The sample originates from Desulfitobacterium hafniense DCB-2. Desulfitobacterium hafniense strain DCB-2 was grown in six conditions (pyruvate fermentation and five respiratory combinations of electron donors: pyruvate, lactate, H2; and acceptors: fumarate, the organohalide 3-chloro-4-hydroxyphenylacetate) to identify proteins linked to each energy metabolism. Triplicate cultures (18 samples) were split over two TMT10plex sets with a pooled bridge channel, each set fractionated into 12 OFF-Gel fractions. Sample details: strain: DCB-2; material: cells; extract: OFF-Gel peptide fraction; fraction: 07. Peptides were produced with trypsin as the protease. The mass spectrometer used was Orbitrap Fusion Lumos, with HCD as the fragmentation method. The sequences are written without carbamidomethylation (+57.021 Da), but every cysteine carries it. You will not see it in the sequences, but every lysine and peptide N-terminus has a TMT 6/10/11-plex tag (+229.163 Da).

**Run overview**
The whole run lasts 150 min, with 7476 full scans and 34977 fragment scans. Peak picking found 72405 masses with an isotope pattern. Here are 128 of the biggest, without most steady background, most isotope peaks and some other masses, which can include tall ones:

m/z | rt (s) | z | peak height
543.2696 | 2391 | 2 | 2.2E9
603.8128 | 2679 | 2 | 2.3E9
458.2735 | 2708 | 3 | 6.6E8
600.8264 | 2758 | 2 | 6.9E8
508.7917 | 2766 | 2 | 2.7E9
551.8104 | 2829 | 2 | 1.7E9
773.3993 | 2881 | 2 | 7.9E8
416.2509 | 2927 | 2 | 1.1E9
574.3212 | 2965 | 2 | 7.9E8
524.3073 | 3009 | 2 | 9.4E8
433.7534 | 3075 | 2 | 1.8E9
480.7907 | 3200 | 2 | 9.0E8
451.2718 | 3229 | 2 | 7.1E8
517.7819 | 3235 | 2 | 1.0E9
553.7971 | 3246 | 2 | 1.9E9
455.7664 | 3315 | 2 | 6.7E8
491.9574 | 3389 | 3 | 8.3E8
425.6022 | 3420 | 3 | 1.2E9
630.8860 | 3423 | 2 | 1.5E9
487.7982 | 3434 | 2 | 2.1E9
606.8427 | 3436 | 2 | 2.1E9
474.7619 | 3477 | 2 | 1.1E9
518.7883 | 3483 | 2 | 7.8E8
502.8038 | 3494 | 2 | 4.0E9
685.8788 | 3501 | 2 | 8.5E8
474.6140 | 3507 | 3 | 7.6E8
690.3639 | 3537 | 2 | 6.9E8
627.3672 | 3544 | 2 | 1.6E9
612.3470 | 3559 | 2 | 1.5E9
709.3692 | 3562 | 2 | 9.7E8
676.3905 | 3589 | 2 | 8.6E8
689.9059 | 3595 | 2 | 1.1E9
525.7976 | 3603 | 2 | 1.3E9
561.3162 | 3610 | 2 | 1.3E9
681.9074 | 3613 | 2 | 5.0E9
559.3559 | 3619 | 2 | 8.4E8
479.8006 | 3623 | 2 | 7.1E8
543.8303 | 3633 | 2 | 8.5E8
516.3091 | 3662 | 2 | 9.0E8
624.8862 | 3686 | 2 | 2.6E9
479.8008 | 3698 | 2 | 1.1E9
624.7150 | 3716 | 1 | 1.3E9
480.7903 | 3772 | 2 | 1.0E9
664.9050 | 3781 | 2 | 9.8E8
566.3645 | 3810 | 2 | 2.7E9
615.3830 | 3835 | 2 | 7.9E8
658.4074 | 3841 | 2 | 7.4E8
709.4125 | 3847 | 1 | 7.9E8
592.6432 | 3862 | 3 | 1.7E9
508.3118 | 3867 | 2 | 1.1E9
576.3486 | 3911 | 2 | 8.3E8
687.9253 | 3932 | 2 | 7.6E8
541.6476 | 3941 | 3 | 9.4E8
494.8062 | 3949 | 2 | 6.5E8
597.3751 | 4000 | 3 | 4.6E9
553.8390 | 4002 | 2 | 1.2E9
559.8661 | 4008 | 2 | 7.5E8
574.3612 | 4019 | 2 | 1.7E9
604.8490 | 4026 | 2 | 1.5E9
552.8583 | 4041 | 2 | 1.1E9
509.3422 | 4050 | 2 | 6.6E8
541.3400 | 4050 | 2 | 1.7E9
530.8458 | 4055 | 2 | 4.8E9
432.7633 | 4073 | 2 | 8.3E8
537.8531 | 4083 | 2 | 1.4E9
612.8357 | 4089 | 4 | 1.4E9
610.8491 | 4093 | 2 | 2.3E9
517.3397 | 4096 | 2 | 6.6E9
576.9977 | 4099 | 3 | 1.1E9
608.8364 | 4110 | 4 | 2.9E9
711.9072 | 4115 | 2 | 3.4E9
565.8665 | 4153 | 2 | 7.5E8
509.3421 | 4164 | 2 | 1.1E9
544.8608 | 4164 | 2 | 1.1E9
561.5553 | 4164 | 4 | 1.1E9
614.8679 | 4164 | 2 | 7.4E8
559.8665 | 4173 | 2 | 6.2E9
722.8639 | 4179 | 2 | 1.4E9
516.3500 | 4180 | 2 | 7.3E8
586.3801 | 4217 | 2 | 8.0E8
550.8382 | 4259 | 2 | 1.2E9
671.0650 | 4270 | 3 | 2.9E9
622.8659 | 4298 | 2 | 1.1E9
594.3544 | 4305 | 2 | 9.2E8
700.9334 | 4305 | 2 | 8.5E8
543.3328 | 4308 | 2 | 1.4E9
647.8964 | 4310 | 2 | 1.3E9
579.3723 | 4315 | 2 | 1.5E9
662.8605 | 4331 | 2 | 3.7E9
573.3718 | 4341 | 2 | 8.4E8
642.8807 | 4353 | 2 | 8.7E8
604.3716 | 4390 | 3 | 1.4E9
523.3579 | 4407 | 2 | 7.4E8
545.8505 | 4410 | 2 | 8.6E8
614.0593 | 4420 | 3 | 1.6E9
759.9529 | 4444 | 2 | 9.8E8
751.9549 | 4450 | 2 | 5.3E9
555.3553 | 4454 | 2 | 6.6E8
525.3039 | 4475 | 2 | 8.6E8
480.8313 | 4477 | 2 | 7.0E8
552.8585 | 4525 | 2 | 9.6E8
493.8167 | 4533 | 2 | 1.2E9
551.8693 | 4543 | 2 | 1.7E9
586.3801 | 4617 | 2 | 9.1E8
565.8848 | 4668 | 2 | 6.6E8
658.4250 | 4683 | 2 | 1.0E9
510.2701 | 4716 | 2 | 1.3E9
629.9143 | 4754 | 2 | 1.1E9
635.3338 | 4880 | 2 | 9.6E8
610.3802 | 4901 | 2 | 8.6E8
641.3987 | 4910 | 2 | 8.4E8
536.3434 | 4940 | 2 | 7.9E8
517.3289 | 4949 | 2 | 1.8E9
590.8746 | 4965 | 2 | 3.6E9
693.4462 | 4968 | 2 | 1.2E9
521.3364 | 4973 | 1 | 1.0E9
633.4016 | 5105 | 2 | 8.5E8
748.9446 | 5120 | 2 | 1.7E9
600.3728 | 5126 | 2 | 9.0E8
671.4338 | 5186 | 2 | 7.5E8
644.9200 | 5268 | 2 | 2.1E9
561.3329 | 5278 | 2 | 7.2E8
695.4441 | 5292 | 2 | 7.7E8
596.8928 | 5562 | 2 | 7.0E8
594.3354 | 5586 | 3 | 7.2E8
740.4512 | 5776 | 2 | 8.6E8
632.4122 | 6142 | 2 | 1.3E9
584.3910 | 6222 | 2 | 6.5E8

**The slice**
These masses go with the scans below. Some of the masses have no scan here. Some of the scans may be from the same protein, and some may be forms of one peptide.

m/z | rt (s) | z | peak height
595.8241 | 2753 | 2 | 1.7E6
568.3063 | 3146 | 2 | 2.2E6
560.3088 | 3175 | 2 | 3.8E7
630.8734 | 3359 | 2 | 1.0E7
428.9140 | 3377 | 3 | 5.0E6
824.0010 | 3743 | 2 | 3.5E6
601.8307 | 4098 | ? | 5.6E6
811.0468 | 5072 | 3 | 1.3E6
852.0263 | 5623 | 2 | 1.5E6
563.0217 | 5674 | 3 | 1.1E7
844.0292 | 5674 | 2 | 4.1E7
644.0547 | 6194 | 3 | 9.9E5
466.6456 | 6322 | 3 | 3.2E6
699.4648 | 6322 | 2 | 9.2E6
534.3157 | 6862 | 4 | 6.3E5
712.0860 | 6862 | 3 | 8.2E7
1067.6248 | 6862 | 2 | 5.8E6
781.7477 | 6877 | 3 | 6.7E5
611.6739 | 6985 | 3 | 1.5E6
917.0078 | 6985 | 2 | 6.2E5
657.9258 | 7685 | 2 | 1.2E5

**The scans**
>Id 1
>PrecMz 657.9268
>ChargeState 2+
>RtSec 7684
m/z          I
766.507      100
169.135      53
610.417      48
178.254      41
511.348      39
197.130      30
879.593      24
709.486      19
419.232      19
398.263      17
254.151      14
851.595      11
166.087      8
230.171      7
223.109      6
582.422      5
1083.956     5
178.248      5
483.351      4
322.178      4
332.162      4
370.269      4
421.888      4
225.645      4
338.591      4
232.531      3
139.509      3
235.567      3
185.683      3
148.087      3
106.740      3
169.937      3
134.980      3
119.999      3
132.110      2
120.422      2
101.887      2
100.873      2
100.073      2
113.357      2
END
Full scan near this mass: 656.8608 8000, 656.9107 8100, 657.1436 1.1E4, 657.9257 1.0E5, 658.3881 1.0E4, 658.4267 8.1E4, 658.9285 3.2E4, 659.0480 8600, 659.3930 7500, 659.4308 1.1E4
Suggested sequence: not identified

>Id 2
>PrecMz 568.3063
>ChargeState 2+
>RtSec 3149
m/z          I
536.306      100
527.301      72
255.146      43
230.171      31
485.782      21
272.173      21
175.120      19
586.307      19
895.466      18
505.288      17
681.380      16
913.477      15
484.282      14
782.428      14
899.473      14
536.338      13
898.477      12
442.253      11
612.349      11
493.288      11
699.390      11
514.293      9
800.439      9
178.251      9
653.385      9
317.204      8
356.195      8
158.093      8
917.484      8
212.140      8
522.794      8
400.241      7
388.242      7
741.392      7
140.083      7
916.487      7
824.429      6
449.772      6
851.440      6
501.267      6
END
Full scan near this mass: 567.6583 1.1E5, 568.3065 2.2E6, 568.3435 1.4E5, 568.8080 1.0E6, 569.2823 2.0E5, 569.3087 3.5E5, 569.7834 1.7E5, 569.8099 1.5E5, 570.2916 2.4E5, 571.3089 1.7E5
Suggested sequence: M(diox)EQLTPR (tentative)
Source protein: ATP-dependent protease ATPase subunit HslU (hslU, B8FRG8), if the peptide is right
What each peak is:
y_1-NH3: 158.09
y_1: 175.12
tag ion: 230.17
y_2-NH3: 255.15
y_2: 272.17
y_3-NH3: 356.20

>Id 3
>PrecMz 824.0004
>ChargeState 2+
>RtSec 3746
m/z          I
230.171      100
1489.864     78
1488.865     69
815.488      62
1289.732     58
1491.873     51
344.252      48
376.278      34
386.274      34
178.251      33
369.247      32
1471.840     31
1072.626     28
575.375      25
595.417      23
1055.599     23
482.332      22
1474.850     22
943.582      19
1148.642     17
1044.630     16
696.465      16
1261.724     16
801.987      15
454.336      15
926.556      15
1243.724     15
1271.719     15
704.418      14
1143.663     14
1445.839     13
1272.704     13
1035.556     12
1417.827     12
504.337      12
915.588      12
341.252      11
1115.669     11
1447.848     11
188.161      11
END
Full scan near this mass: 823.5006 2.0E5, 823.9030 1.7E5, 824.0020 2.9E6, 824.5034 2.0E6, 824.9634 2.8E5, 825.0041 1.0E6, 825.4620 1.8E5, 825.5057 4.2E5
Suggested sequence: RILTTEEAQK (firm)
Source protein: ATP-dependent protease ATPase subunit HslU (hslU, B8FRG8)
What each peak is:
tag ion: 230.17
y_1: 376.28
b_1: 386.27
b_2-NH3: 482.33
y_2: 504.34
y_3: 575.38
b_3-NH3: 595.42
b_4-NH3: 696.47
y_4: 704.42
prec-NH3(2+): 815.49
a_6: 915.59
b_6-NH3: 926.56
b_6: 943.58
y_7: 1035.56
a_7: 1044.63
b_7-NH3: 1055.60
b_7: 1072.63
a_8: 1115.67
b_8: 1143.66
y_8: 1148.64
y_9-H2O: 1243.72
y_9: 1261.72
b_9: 1271.72

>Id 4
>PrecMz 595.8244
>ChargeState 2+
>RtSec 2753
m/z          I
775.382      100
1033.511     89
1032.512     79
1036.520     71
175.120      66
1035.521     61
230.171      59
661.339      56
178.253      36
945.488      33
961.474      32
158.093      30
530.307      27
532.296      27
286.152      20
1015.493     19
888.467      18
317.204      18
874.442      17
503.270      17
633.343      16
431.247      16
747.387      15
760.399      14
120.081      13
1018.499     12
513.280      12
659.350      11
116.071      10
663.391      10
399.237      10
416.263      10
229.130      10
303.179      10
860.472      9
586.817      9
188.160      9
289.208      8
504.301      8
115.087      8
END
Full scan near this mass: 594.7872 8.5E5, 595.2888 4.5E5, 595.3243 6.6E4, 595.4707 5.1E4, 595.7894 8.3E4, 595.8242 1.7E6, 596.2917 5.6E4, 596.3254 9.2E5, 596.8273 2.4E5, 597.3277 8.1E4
Suggested sequence: SNTENIGAR (firm)
Source protein: ATP-dependent protease ATPase subunit HslU (hslU, B8FRG8)
What each peak is:
y_1-NH3: 158.09
y_1: 175.12
y_2-NH3: 229.13
tag ion: 230.17
y_3-NH3: 286.15
a_1: 289.21
y_3: 303.18
b_1: 317.20
y_4-NH3: 399.24
y_4: 416.26
b_2: 431.25
a_3: 504.30
y_5-NH3: 513.28
y_5: 530.31
b_3: 532.30
prec-H2O(2+): 586.82
a_4: 633.34
y_6: 659.35
b_4: 661.34
a_5: 747.39
y_7: 760.40
b_5: 775.38
a_6: 860.47
y_8: 874.44
b_6: 888.47
b_7: 945.49

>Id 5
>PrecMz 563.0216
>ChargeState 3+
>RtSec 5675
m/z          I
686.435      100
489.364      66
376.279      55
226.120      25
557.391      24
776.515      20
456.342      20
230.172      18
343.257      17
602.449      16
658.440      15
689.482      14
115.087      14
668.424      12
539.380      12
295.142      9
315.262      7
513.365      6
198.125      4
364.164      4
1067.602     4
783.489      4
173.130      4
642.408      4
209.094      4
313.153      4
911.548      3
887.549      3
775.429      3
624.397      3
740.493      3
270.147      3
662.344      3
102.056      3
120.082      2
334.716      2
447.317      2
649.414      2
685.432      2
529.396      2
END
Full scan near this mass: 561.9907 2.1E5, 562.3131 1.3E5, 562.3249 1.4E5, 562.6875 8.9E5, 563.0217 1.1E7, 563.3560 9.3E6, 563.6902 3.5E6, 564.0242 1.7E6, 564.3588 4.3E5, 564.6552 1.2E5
Suggested sequence: ILTEPQSSLIK (firm)
Source protein: ATP-dependent protease ATPase subunit HslU (hslU, B8FRG8)
What each peak is:
immonium E: 102.06
PQ-CO internal: 198.13
PQ internal: 226.12
tag ion: 230.17
PQS-H2O internal: 295.14
PQS internal: 313.15
a_1: 315.26
b_1: 343.26
y_1: 376.28
b_2: 456.34
y_2: 489.36
a_3: 529.40
b_3-H2O: 539.38
b_3: 557.39
y_3: 602.45
a_4: 658.44
b_4-H2O: 668.42
b_4: 686.44
y_4: 689.48
y_5: 776.52
b_5: 783.49
y_6-NH3: 887.55
b_6: 911.55
b_8-H2O: 1067.60

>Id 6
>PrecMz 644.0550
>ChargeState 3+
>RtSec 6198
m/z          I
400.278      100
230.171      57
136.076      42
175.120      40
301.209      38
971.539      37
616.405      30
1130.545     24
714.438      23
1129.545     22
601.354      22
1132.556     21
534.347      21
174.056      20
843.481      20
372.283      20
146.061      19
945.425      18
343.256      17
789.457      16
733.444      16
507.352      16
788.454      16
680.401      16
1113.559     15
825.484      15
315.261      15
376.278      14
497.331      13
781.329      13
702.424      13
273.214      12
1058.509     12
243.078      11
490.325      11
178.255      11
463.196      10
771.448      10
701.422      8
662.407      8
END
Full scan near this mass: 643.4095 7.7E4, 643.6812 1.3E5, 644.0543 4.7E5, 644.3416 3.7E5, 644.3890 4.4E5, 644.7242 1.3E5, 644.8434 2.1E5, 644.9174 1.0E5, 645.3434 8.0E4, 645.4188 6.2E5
Suggested sequence: VTNGLEQIIAQGTK (firm)
Source protein: Oxidoreductase FAD/NAD(P)-binding domain protein (Dhaf_3502, B8FQ59)
What each peak is:
tag ion: 230.17
y_1: 376.28
y_3: 534.35
b_4: 601.35
y_4: 662.41
b_5: 714.44
y_5: 733.44
b_6: 843.48
b_7: 971.54

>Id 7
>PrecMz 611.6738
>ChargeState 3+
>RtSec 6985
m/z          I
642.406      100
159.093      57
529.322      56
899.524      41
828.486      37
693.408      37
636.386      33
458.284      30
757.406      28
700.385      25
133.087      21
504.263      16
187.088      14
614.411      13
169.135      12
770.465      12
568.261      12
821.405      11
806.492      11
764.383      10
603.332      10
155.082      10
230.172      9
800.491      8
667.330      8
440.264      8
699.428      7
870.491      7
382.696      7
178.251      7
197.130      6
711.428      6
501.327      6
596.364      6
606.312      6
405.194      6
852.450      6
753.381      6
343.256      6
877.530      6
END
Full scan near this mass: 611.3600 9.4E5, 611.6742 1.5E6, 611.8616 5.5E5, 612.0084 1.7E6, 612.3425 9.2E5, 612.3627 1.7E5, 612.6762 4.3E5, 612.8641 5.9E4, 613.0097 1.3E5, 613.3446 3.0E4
Suggested sequence: IDAIWAIGPVVM(ox)M(ox)R (firm)
Source protein: Oxidoreductase FAD/NAD(P)-binding domain protein (Dhaf_3502, B8FQ59)
What each peak is:
GP internal: 155.08
immonium W: 159.09
PV-CO internal: 169.14
PV internal: 197.13
tag ion: 230.17
b_1: 343.26
y_6(2+): 382.70
y_3-CH4SO: 405.19
b_2: 458.28
a_3: 501.33
y_4-CH4SO: 504.26
b_3: 529.32
y_4: 568.26
y_5-CH4SO: 603.33
a_4: 614.41
b_4: 642.41
y_5: 667.33
y_6-CH4SO: 700.39
y_7-CH4SO: 757.41
y_6: 764.38
a_5: 800.49
y_7: 821.41
b_5: 828.49
y_8-CH4SO: 870.49
b_6: 899.52

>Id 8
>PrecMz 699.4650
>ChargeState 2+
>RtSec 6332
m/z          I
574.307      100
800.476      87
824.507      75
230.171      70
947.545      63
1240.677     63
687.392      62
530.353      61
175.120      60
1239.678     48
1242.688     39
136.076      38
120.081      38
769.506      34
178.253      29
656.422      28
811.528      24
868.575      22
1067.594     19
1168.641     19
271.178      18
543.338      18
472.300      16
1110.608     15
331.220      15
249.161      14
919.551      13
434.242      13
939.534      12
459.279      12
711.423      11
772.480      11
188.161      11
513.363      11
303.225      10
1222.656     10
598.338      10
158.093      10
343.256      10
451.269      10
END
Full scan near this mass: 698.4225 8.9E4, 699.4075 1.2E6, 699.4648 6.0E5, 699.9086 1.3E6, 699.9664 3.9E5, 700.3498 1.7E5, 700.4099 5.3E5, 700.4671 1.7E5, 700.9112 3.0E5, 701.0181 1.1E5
Suggested sequence: LEALLVPGK (firm)
Source protein: ATP-dependent protease ATPase subunit HslU (hslU, B8FRG8)
What each peak is:
tag ion: 230.17
b_1: 343.26
b_2: 472.30
y_3: 530.35
b_3: 543.34
b_4: 656.42
b_5: 769.51
b_6: 868.58
Probable second peptide in the scan: TQDLLFYIR, 2+, precursor 699.41. Ions: y_1 175.12, y_3 451.27, b_2 459.28, b_3 574.31, y_4 598.34, b_4 687.39, y_5 711.42, b_5 800.48, y_6 824.51, y_7 939.53, b_6 947.55, y_8 1067.59, b_7 1110.61

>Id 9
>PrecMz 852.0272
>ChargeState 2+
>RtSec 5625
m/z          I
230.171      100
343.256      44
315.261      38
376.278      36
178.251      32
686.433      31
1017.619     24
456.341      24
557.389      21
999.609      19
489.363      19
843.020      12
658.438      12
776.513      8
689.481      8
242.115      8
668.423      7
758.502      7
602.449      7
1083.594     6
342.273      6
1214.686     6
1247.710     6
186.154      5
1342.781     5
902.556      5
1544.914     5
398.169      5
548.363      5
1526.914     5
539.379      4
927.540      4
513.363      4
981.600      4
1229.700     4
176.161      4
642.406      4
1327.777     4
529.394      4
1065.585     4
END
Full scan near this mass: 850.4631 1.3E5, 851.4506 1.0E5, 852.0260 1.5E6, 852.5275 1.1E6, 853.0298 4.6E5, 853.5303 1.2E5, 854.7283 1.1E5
Relative to scan 5, this peptide measures about 16.00 Da heavier. Recurring here: scan 5's b_2, b_3, b_4, y_1, y_2, y_3, y_4 and y_5. Moved by the same mass: scan 5's b_6 to 927.54.
Suggested sequence: ILTEP(ox)QSSLIK (fair)
Source protein: ATP-dependent protease ATPase subunit HslU (hslU, B8FRG8), if the peptide is right
What each peak is:
tag ion: 230.17
P(ox)Q internal: 242.12
a_1: 315.26
b_1: 343.26
y_1: 376.28
b_2: 456.34
y_2: 489.36
a_3: 529.39
b_3-H2O: 539.38
b_3: 557.39
y_3: 602.45
a_4: 658.44
b_4-H2O: 668.42
b_4: 686.43
y_4: 689.48
y_5-H2O: 758.50
y_5: 776.51
prec-H2O(2+): 843.02
b_6: 927.54
y_7-H2O: 999.61
y_7: 1017.62
b_8-H2O: 1083.59
b_9: 1214.69
y_9-H2O: 1229.70
y_9: 1247.71
b_10: 1327.78
y_10-H2O: 1342.78

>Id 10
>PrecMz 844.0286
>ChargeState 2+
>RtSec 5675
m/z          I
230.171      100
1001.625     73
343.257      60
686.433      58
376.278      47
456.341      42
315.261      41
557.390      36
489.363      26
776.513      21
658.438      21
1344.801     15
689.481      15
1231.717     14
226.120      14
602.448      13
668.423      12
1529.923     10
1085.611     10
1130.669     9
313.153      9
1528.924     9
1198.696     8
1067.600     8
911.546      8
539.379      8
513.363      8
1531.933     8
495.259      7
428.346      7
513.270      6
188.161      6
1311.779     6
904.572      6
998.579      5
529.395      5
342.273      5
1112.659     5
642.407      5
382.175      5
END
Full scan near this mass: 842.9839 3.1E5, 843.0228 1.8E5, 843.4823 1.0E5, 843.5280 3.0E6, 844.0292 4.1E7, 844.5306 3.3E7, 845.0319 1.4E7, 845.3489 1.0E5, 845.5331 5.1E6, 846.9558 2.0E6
Same neutral mass as scan 5, at another charge and at about the same time. The peaks in common include scan 5's b_3, b_4, b_6, y_1, y_2, y_3, y_4 and y_5.
Suggested sequence: ILTEPQSSLIK (firm)
Source protein: ATP-dependent protease ATPase subunit HslU (hslU, B8FRG8)
What each peak is:
PQ internal: 226.12
tag ion: 230.17
PQS internal: 313.15
a_1: 315.26
b_1: 343.26
y_1: 376.28
a_2: 428.35
b_2: 456.34
y_2: 489.36
PQSSL internal: 513.27
a_3: 529.40
b_3-H2O: 539.38
b_3: 557.39
y_3: 602.45
a_4: 658.44
b_4-H2O: 668.42
b_4: 686.43
y_4: 689.48
y_5: 776.51
y_6: 904.57
b_6: 911.55
b_7: 998.58
y_7: 1001.63
b_8-H2O: 1067.60
b_8: 1085.61
y_8-H2O: 1112.66
y_8: 1130.67
b_9: 1198.70
y_9: 1231.72
b_10: 1311.78
y_10: 1344.80

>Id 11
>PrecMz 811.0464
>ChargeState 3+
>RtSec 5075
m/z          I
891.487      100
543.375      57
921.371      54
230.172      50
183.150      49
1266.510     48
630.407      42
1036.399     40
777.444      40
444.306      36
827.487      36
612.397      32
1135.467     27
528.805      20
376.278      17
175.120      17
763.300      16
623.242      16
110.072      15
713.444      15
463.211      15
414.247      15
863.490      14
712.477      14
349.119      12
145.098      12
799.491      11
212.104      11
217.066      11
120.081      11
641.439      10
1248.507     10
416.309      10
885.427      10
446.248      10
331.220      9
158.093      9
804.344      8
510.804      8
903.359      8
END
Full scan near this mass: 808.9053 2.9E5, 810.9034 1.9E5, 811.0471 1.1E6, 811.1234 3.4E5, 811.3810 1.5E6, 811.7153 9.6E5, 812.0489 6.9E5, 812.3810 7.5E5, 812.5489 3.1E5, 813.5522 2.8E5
Suggested sequence: TIVSM(ox)NPIM(ox)VDGTGMCGACR (fair) or TIVSM(ox)NPIMVDGTGM(ox)CGACR (speculative)
Source protein: Oxidoreductase FAD/NAD(P)-binding domain protein (Dhaf_3502, B8FQ59)
What each peak is (first sequence):
y_1-NH3: 158.09
y_1: 175.12
NP internal: 212.10
tag ion: 230.17
b_1: 331.22
SM(ox)N internal: 349.12
a_2: 416.31
b_2: 444.31
y_4: 463.21
b_3: 543.38
b_4-H2O: 612.40
y_5: 623.24
b_4: 630.41
b_5-CH4SO: 713.44
b_5: 777.44
b_6-CH4SO: 827.49
a_6: 863.49
b_6: 891.49
y_12-CH4SO: 1266.51

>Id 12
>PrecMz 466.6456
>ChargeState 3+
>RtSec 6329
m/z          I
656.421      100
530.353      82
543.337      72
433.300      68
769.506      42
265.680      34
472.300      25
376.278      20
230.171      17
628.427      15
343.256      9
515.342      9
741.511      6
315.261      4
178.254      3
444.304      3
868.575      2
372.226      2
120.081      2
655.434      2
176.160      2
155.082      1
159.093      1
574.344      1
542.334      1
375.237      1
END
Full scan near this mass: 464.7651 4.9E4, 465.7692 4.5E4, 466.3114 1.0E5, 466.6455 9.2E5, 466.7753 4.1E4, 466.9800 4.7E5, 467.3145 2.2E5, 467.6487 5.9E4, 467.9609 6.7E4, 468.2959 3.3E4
The same neutral mass as scan 8, at another charge and at about the same time. Recurring here: that scan's b_1, b_2, b_3, b_4, b_5, b_6 and y_3.
Suggested sequence: LEALLVPGK (firm)
Source protein: ATP-dependent protease ATPase subunit HslU (hslU, B8FRG8)
What each peak is:
PG internal: 155.08
tag ion: 230.17
y_3(2+): 265.68
a_1: 315.26
b_1: 343.26
y_1: 376.28
y_2: 433.30
a_2: 444.30
b_2: 472.30
a_3: 515.34
y_3: 530.35
b_3: 543.34
a_4: 628.43
b_4: 656.42
a_5: 741.51
b_5: 769.51
b_6: 868.58

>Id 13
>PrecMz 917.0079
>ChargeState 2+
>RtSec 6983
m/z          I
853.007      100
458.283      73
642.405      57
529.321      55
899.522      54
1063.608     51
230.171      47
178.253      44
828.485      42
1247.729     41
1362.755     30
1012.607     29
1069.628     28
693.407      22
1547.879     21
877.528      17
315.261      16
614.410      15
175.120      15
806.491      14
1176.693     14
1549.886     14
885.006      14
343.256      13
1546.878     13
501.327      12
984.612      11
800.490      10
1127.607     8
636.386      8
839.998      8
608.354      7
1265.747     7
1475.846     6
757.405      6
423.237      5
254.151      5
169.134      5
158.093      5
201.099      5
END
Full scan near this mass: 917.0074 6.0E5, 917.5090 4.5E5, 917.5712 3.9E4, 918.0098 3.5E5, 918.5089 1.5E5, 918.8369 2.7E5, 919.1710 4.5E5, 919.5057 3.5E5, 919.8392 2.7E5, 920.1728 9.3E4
Same neutral mass as scan 7, at another charge and at about the same time. Shared peaks include that scan's b_1, b_2, b_3, b_4, b_5 and b_6.
Suggested sequence: IDAIWAIGPVVM(ox)M(ox)R (firm)
Source protein: Oxidoreductase FAD/NAD(P)-binding domain protein (Dhaf_3502, B8FQ59)
What each peak is:
y_1-NH3: 158.09
y_1: 175.12
tag ion: 230.17
GPV internal: 254.15
a_1: 315.26
b_1: 343.26
b_2: 458.28
a_3: 501.33
b_3: 529.32
a_4: 614.41
b_4: 642.41
y_7-CH4SO: 757.41
a_5: 800.49
b_5: 828.49
prec-CH4SO(2+): 885.01
b_6: 899.52
a_7: 984.61
b_7: 1012.61
b_8: 1069.63
y_10-CH4SO: 1127.61
b_10-H2O: 1247.73
b_10: 1265.75

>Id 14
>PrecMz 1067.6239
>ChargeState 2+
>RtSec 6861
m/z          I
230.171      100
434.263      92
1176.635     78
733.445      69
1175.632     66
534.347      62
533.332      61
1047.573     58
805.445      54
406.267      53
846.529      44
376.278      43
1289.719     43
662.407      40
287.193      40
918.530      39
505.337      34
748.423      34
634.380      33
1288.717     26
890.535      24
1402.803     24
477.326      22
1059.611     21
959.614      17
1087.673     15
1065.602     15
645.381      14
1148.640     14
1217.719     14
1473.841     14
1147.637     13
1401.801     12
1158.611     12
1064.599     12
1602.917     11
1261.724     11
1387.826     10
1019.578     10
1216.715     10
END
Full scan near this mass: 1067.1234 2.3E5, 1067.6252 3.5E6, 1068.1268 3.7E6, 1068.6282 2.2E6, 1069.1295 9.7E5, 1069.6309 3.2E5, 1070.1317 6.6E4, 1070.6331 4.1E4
Compared with scan 6, this peptide measures about 204.09 Da heavier. The peaks in common include that scan's y_1, y_3, y_4 and y_5. Shifted by that mass: that scan's b_4 to 805.45 (b_6 here), b_5 to 918.53 (b_7 here), b_6 to 1047.57 (b_8 here), b_7 to 1175.63 (b_9 here).
Suggested sequence: GFVTNGLEQIIAQGTK (firm)
Source protein: Oxidoreductase FAD/NAD(P)-binding domain protein (Dhaf_3502, B8FQ59)
What each peak is:
tag ion: 230.17
b_1: 287.19
y_1: 376.28
a_2: 406.27
b_2: 434.26
y_2: 477.33
a_3: 505.34
b_3: 533.33
y_3: 534.35
b_4: 634.38
y_4-NH3: 645.38
y_4: 662.41
y_5: 733.45
b_5: 748.42
b_6: 805.45
y_6: 846.53
a_7: 890.54
b_7: 918.53
y_7: 959.61
a_8: 1019.58
b_8: 1047.57
y_8: 1087.67
a_9: 1147.64
a_9 M+1: 1148.64
b_9-NH3: 1158.61
b_9: 1175.63
b_9 M+1: 1176.64
y_9: 1216.72
y_9 M+1: 1217.72
b_10: 1288.72
b_11: 1401.80

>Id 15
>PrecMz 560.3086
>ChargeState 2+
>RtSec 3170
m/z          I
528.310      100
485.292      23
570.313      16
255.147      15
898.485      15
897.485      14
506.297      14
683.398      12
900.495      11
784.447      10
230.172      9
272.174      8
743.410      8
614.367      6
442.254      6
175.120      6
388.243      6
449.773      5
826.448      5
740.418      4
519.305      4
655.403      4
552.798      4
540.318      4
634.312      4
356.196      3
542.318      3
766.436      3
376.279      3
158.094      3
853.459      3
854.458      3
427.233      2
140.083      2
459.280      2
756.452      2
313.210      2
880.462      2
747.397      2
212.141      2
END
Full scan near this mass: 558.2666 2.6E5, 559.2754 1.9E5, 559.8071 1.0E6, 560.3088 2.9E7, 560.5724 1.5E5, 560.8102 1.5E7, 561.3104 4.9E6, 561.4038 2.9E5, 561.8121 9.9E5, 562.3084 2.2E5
Suggested sequence: M(ox)EQLTPR (firm)
Source protein: ATP-dependent protease ATPase subunit HslU (hslU, B8FRG8)
What each peak is:
y_1-NH3: 158.09
y_1: 175.12
tag ion: 230.17
y_2-NH3: 255.15
y_2: 272.17
y_3-NH3: 356.20
b_2-CH4SO: 442.25
prec-CH4SO(2+): 528.31
b_3-CH4SO: 570.31
y_5: 614.37
b_3: 634.31
b_4-CH4SO: 683.40
y_6: 743.41
b_4: 747.40
b_5-CH4SO: 784.45

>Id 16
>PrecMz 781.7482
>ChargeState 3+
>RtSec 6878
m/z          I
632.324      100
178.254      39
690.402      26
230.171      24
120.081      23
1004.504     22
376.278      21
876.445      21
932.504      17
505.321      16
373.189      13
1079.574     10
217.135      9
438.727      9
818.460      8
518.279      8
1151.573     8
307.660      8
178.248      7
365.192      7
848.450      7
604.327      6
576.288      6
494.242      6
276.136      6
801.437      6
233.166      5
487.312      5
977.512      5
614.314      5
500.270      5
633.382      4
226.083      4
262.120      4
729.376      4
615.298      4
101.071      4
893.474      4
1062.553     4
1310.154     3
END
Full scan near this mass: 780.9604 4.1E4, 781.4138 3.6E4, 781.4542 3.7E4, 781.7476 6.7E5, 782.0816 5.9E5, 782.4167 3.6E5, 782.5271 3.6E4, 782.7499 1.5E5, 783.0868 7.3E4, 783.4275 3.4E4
Suggested sequence: NSSNPFQFLFNQGQEK (firm)
Source protein: ATP-dependent protease ATPase subunit HslU (hslU, B8FRG8)
What each peak is:
immonium Q: 101.07
immonium F: 120.08
tag ion: 230.17
FN internal: 262.12
FQ internal: 276.14
PFQ internal: 373.19
y_1: 376.28
y_2-H2O: 487.31
b_3-H2O: 500.27
y_2: 505.32
b_3: 518.28
a_4: 604.33
b_4-H2O: 614.31
b_4-NH3: 615.30
b_4: 632.32
y_3: 633.38
y_4: 690.40
b_5: 729.38
y_5-NH3: 801.44
y_5: 818.46
a_6: 848.45
b_6: 876.45
y_6: 932.50
b_7: 1004.50
y_7-NH3: 1062.55
y_7: 1079.57
b_8: 1151.57

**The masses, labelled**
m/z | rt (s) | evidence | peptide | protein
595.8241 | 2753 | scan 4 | SNTENIGAR | hslU
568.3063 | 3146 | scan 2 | M(diox)EQLTPR (only a guess) | hslU, if the peptide is right
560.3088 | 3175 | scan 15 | M(ox)EQLTPR | hslU
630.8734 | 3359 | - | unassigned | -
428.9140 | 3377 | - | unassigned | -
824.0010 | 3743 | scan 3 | RILTTEEAQK | hslU
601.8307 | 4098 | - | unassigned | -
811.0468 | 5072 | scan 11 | TIVSM(ox)NPIM(ox)VDGTGMCGACR (site uncertain) | Oxidoreductase FAD/NAD(P)-binding domain protein (B8FQ59)
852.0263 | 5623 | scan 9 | ILTEP(ox)QSSLIK (uncertain) | hslU, if the peptide is right
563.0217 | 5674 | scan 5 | ILTEPQSSLIK | hslU
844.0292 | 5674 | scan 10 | ILTEPQSSLIK | hslU
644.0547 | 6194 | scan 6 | VTNGLEQIIAQGTK | Oxidoreductase FAD/NAD(P)-binding domain protein (B8FQ59)
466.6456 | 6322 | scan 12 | LEALLVPGK | hslU
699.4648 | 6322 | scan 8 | LEALLVPGK | hslU
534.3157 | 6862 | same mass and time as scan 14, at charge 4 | GFVTNGLEQIIAQGTK | Oxidoreductase FAD/NAD(P)-binding domain protein (B8FQ59)
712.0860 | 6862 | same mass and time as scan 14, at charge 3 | GFVTNGLEQIIAQGTK | Oxidoreductase FAD/NAD(P)-binding domain protein (B8FQ59)
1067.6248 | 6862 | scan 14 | GFVTNGLEQIIAQGTK | Oxidoreductase FAD/NAD(P)-binding domain protein (B8FQ59)
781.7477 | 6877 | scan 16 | NSSNPFQFLFNQGQEK | hslU
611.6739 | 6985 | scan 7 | IDAIWAIGPVVM(ox)M(ox)R | Oxidoreductase FAD/NAD(P)-binding domain protein (B8FQ59)
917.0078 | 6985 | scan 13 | IDAIWAIGPVVM(ox)M(ox)R | Oxidoreductase FAD/NAD(P)-binding domain protein (B8FQ59)
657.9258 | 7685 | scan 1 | unassigned | -

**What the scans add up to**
- Scans 3, 4, 5, 8, 10, 12, 15 and 16: 6 peptides of ATP-dependent protease ATPase subunit HslU (hslU, B8FRG8). These scans cover residues 1-7, 131-139, 144-159, 237-246, 357-367 and 399-407 of its 458 residues. Scans 2 and 9 may belong here too.
- Scans 6, 7, 11, 13 and 14: 4 peptides of Oxidoreductase FAD/NAD(P)-binding domain protein (Dhaf_3502, B8FQ59). These scans cover residues 167-196 and 209-228 of its 282 residues.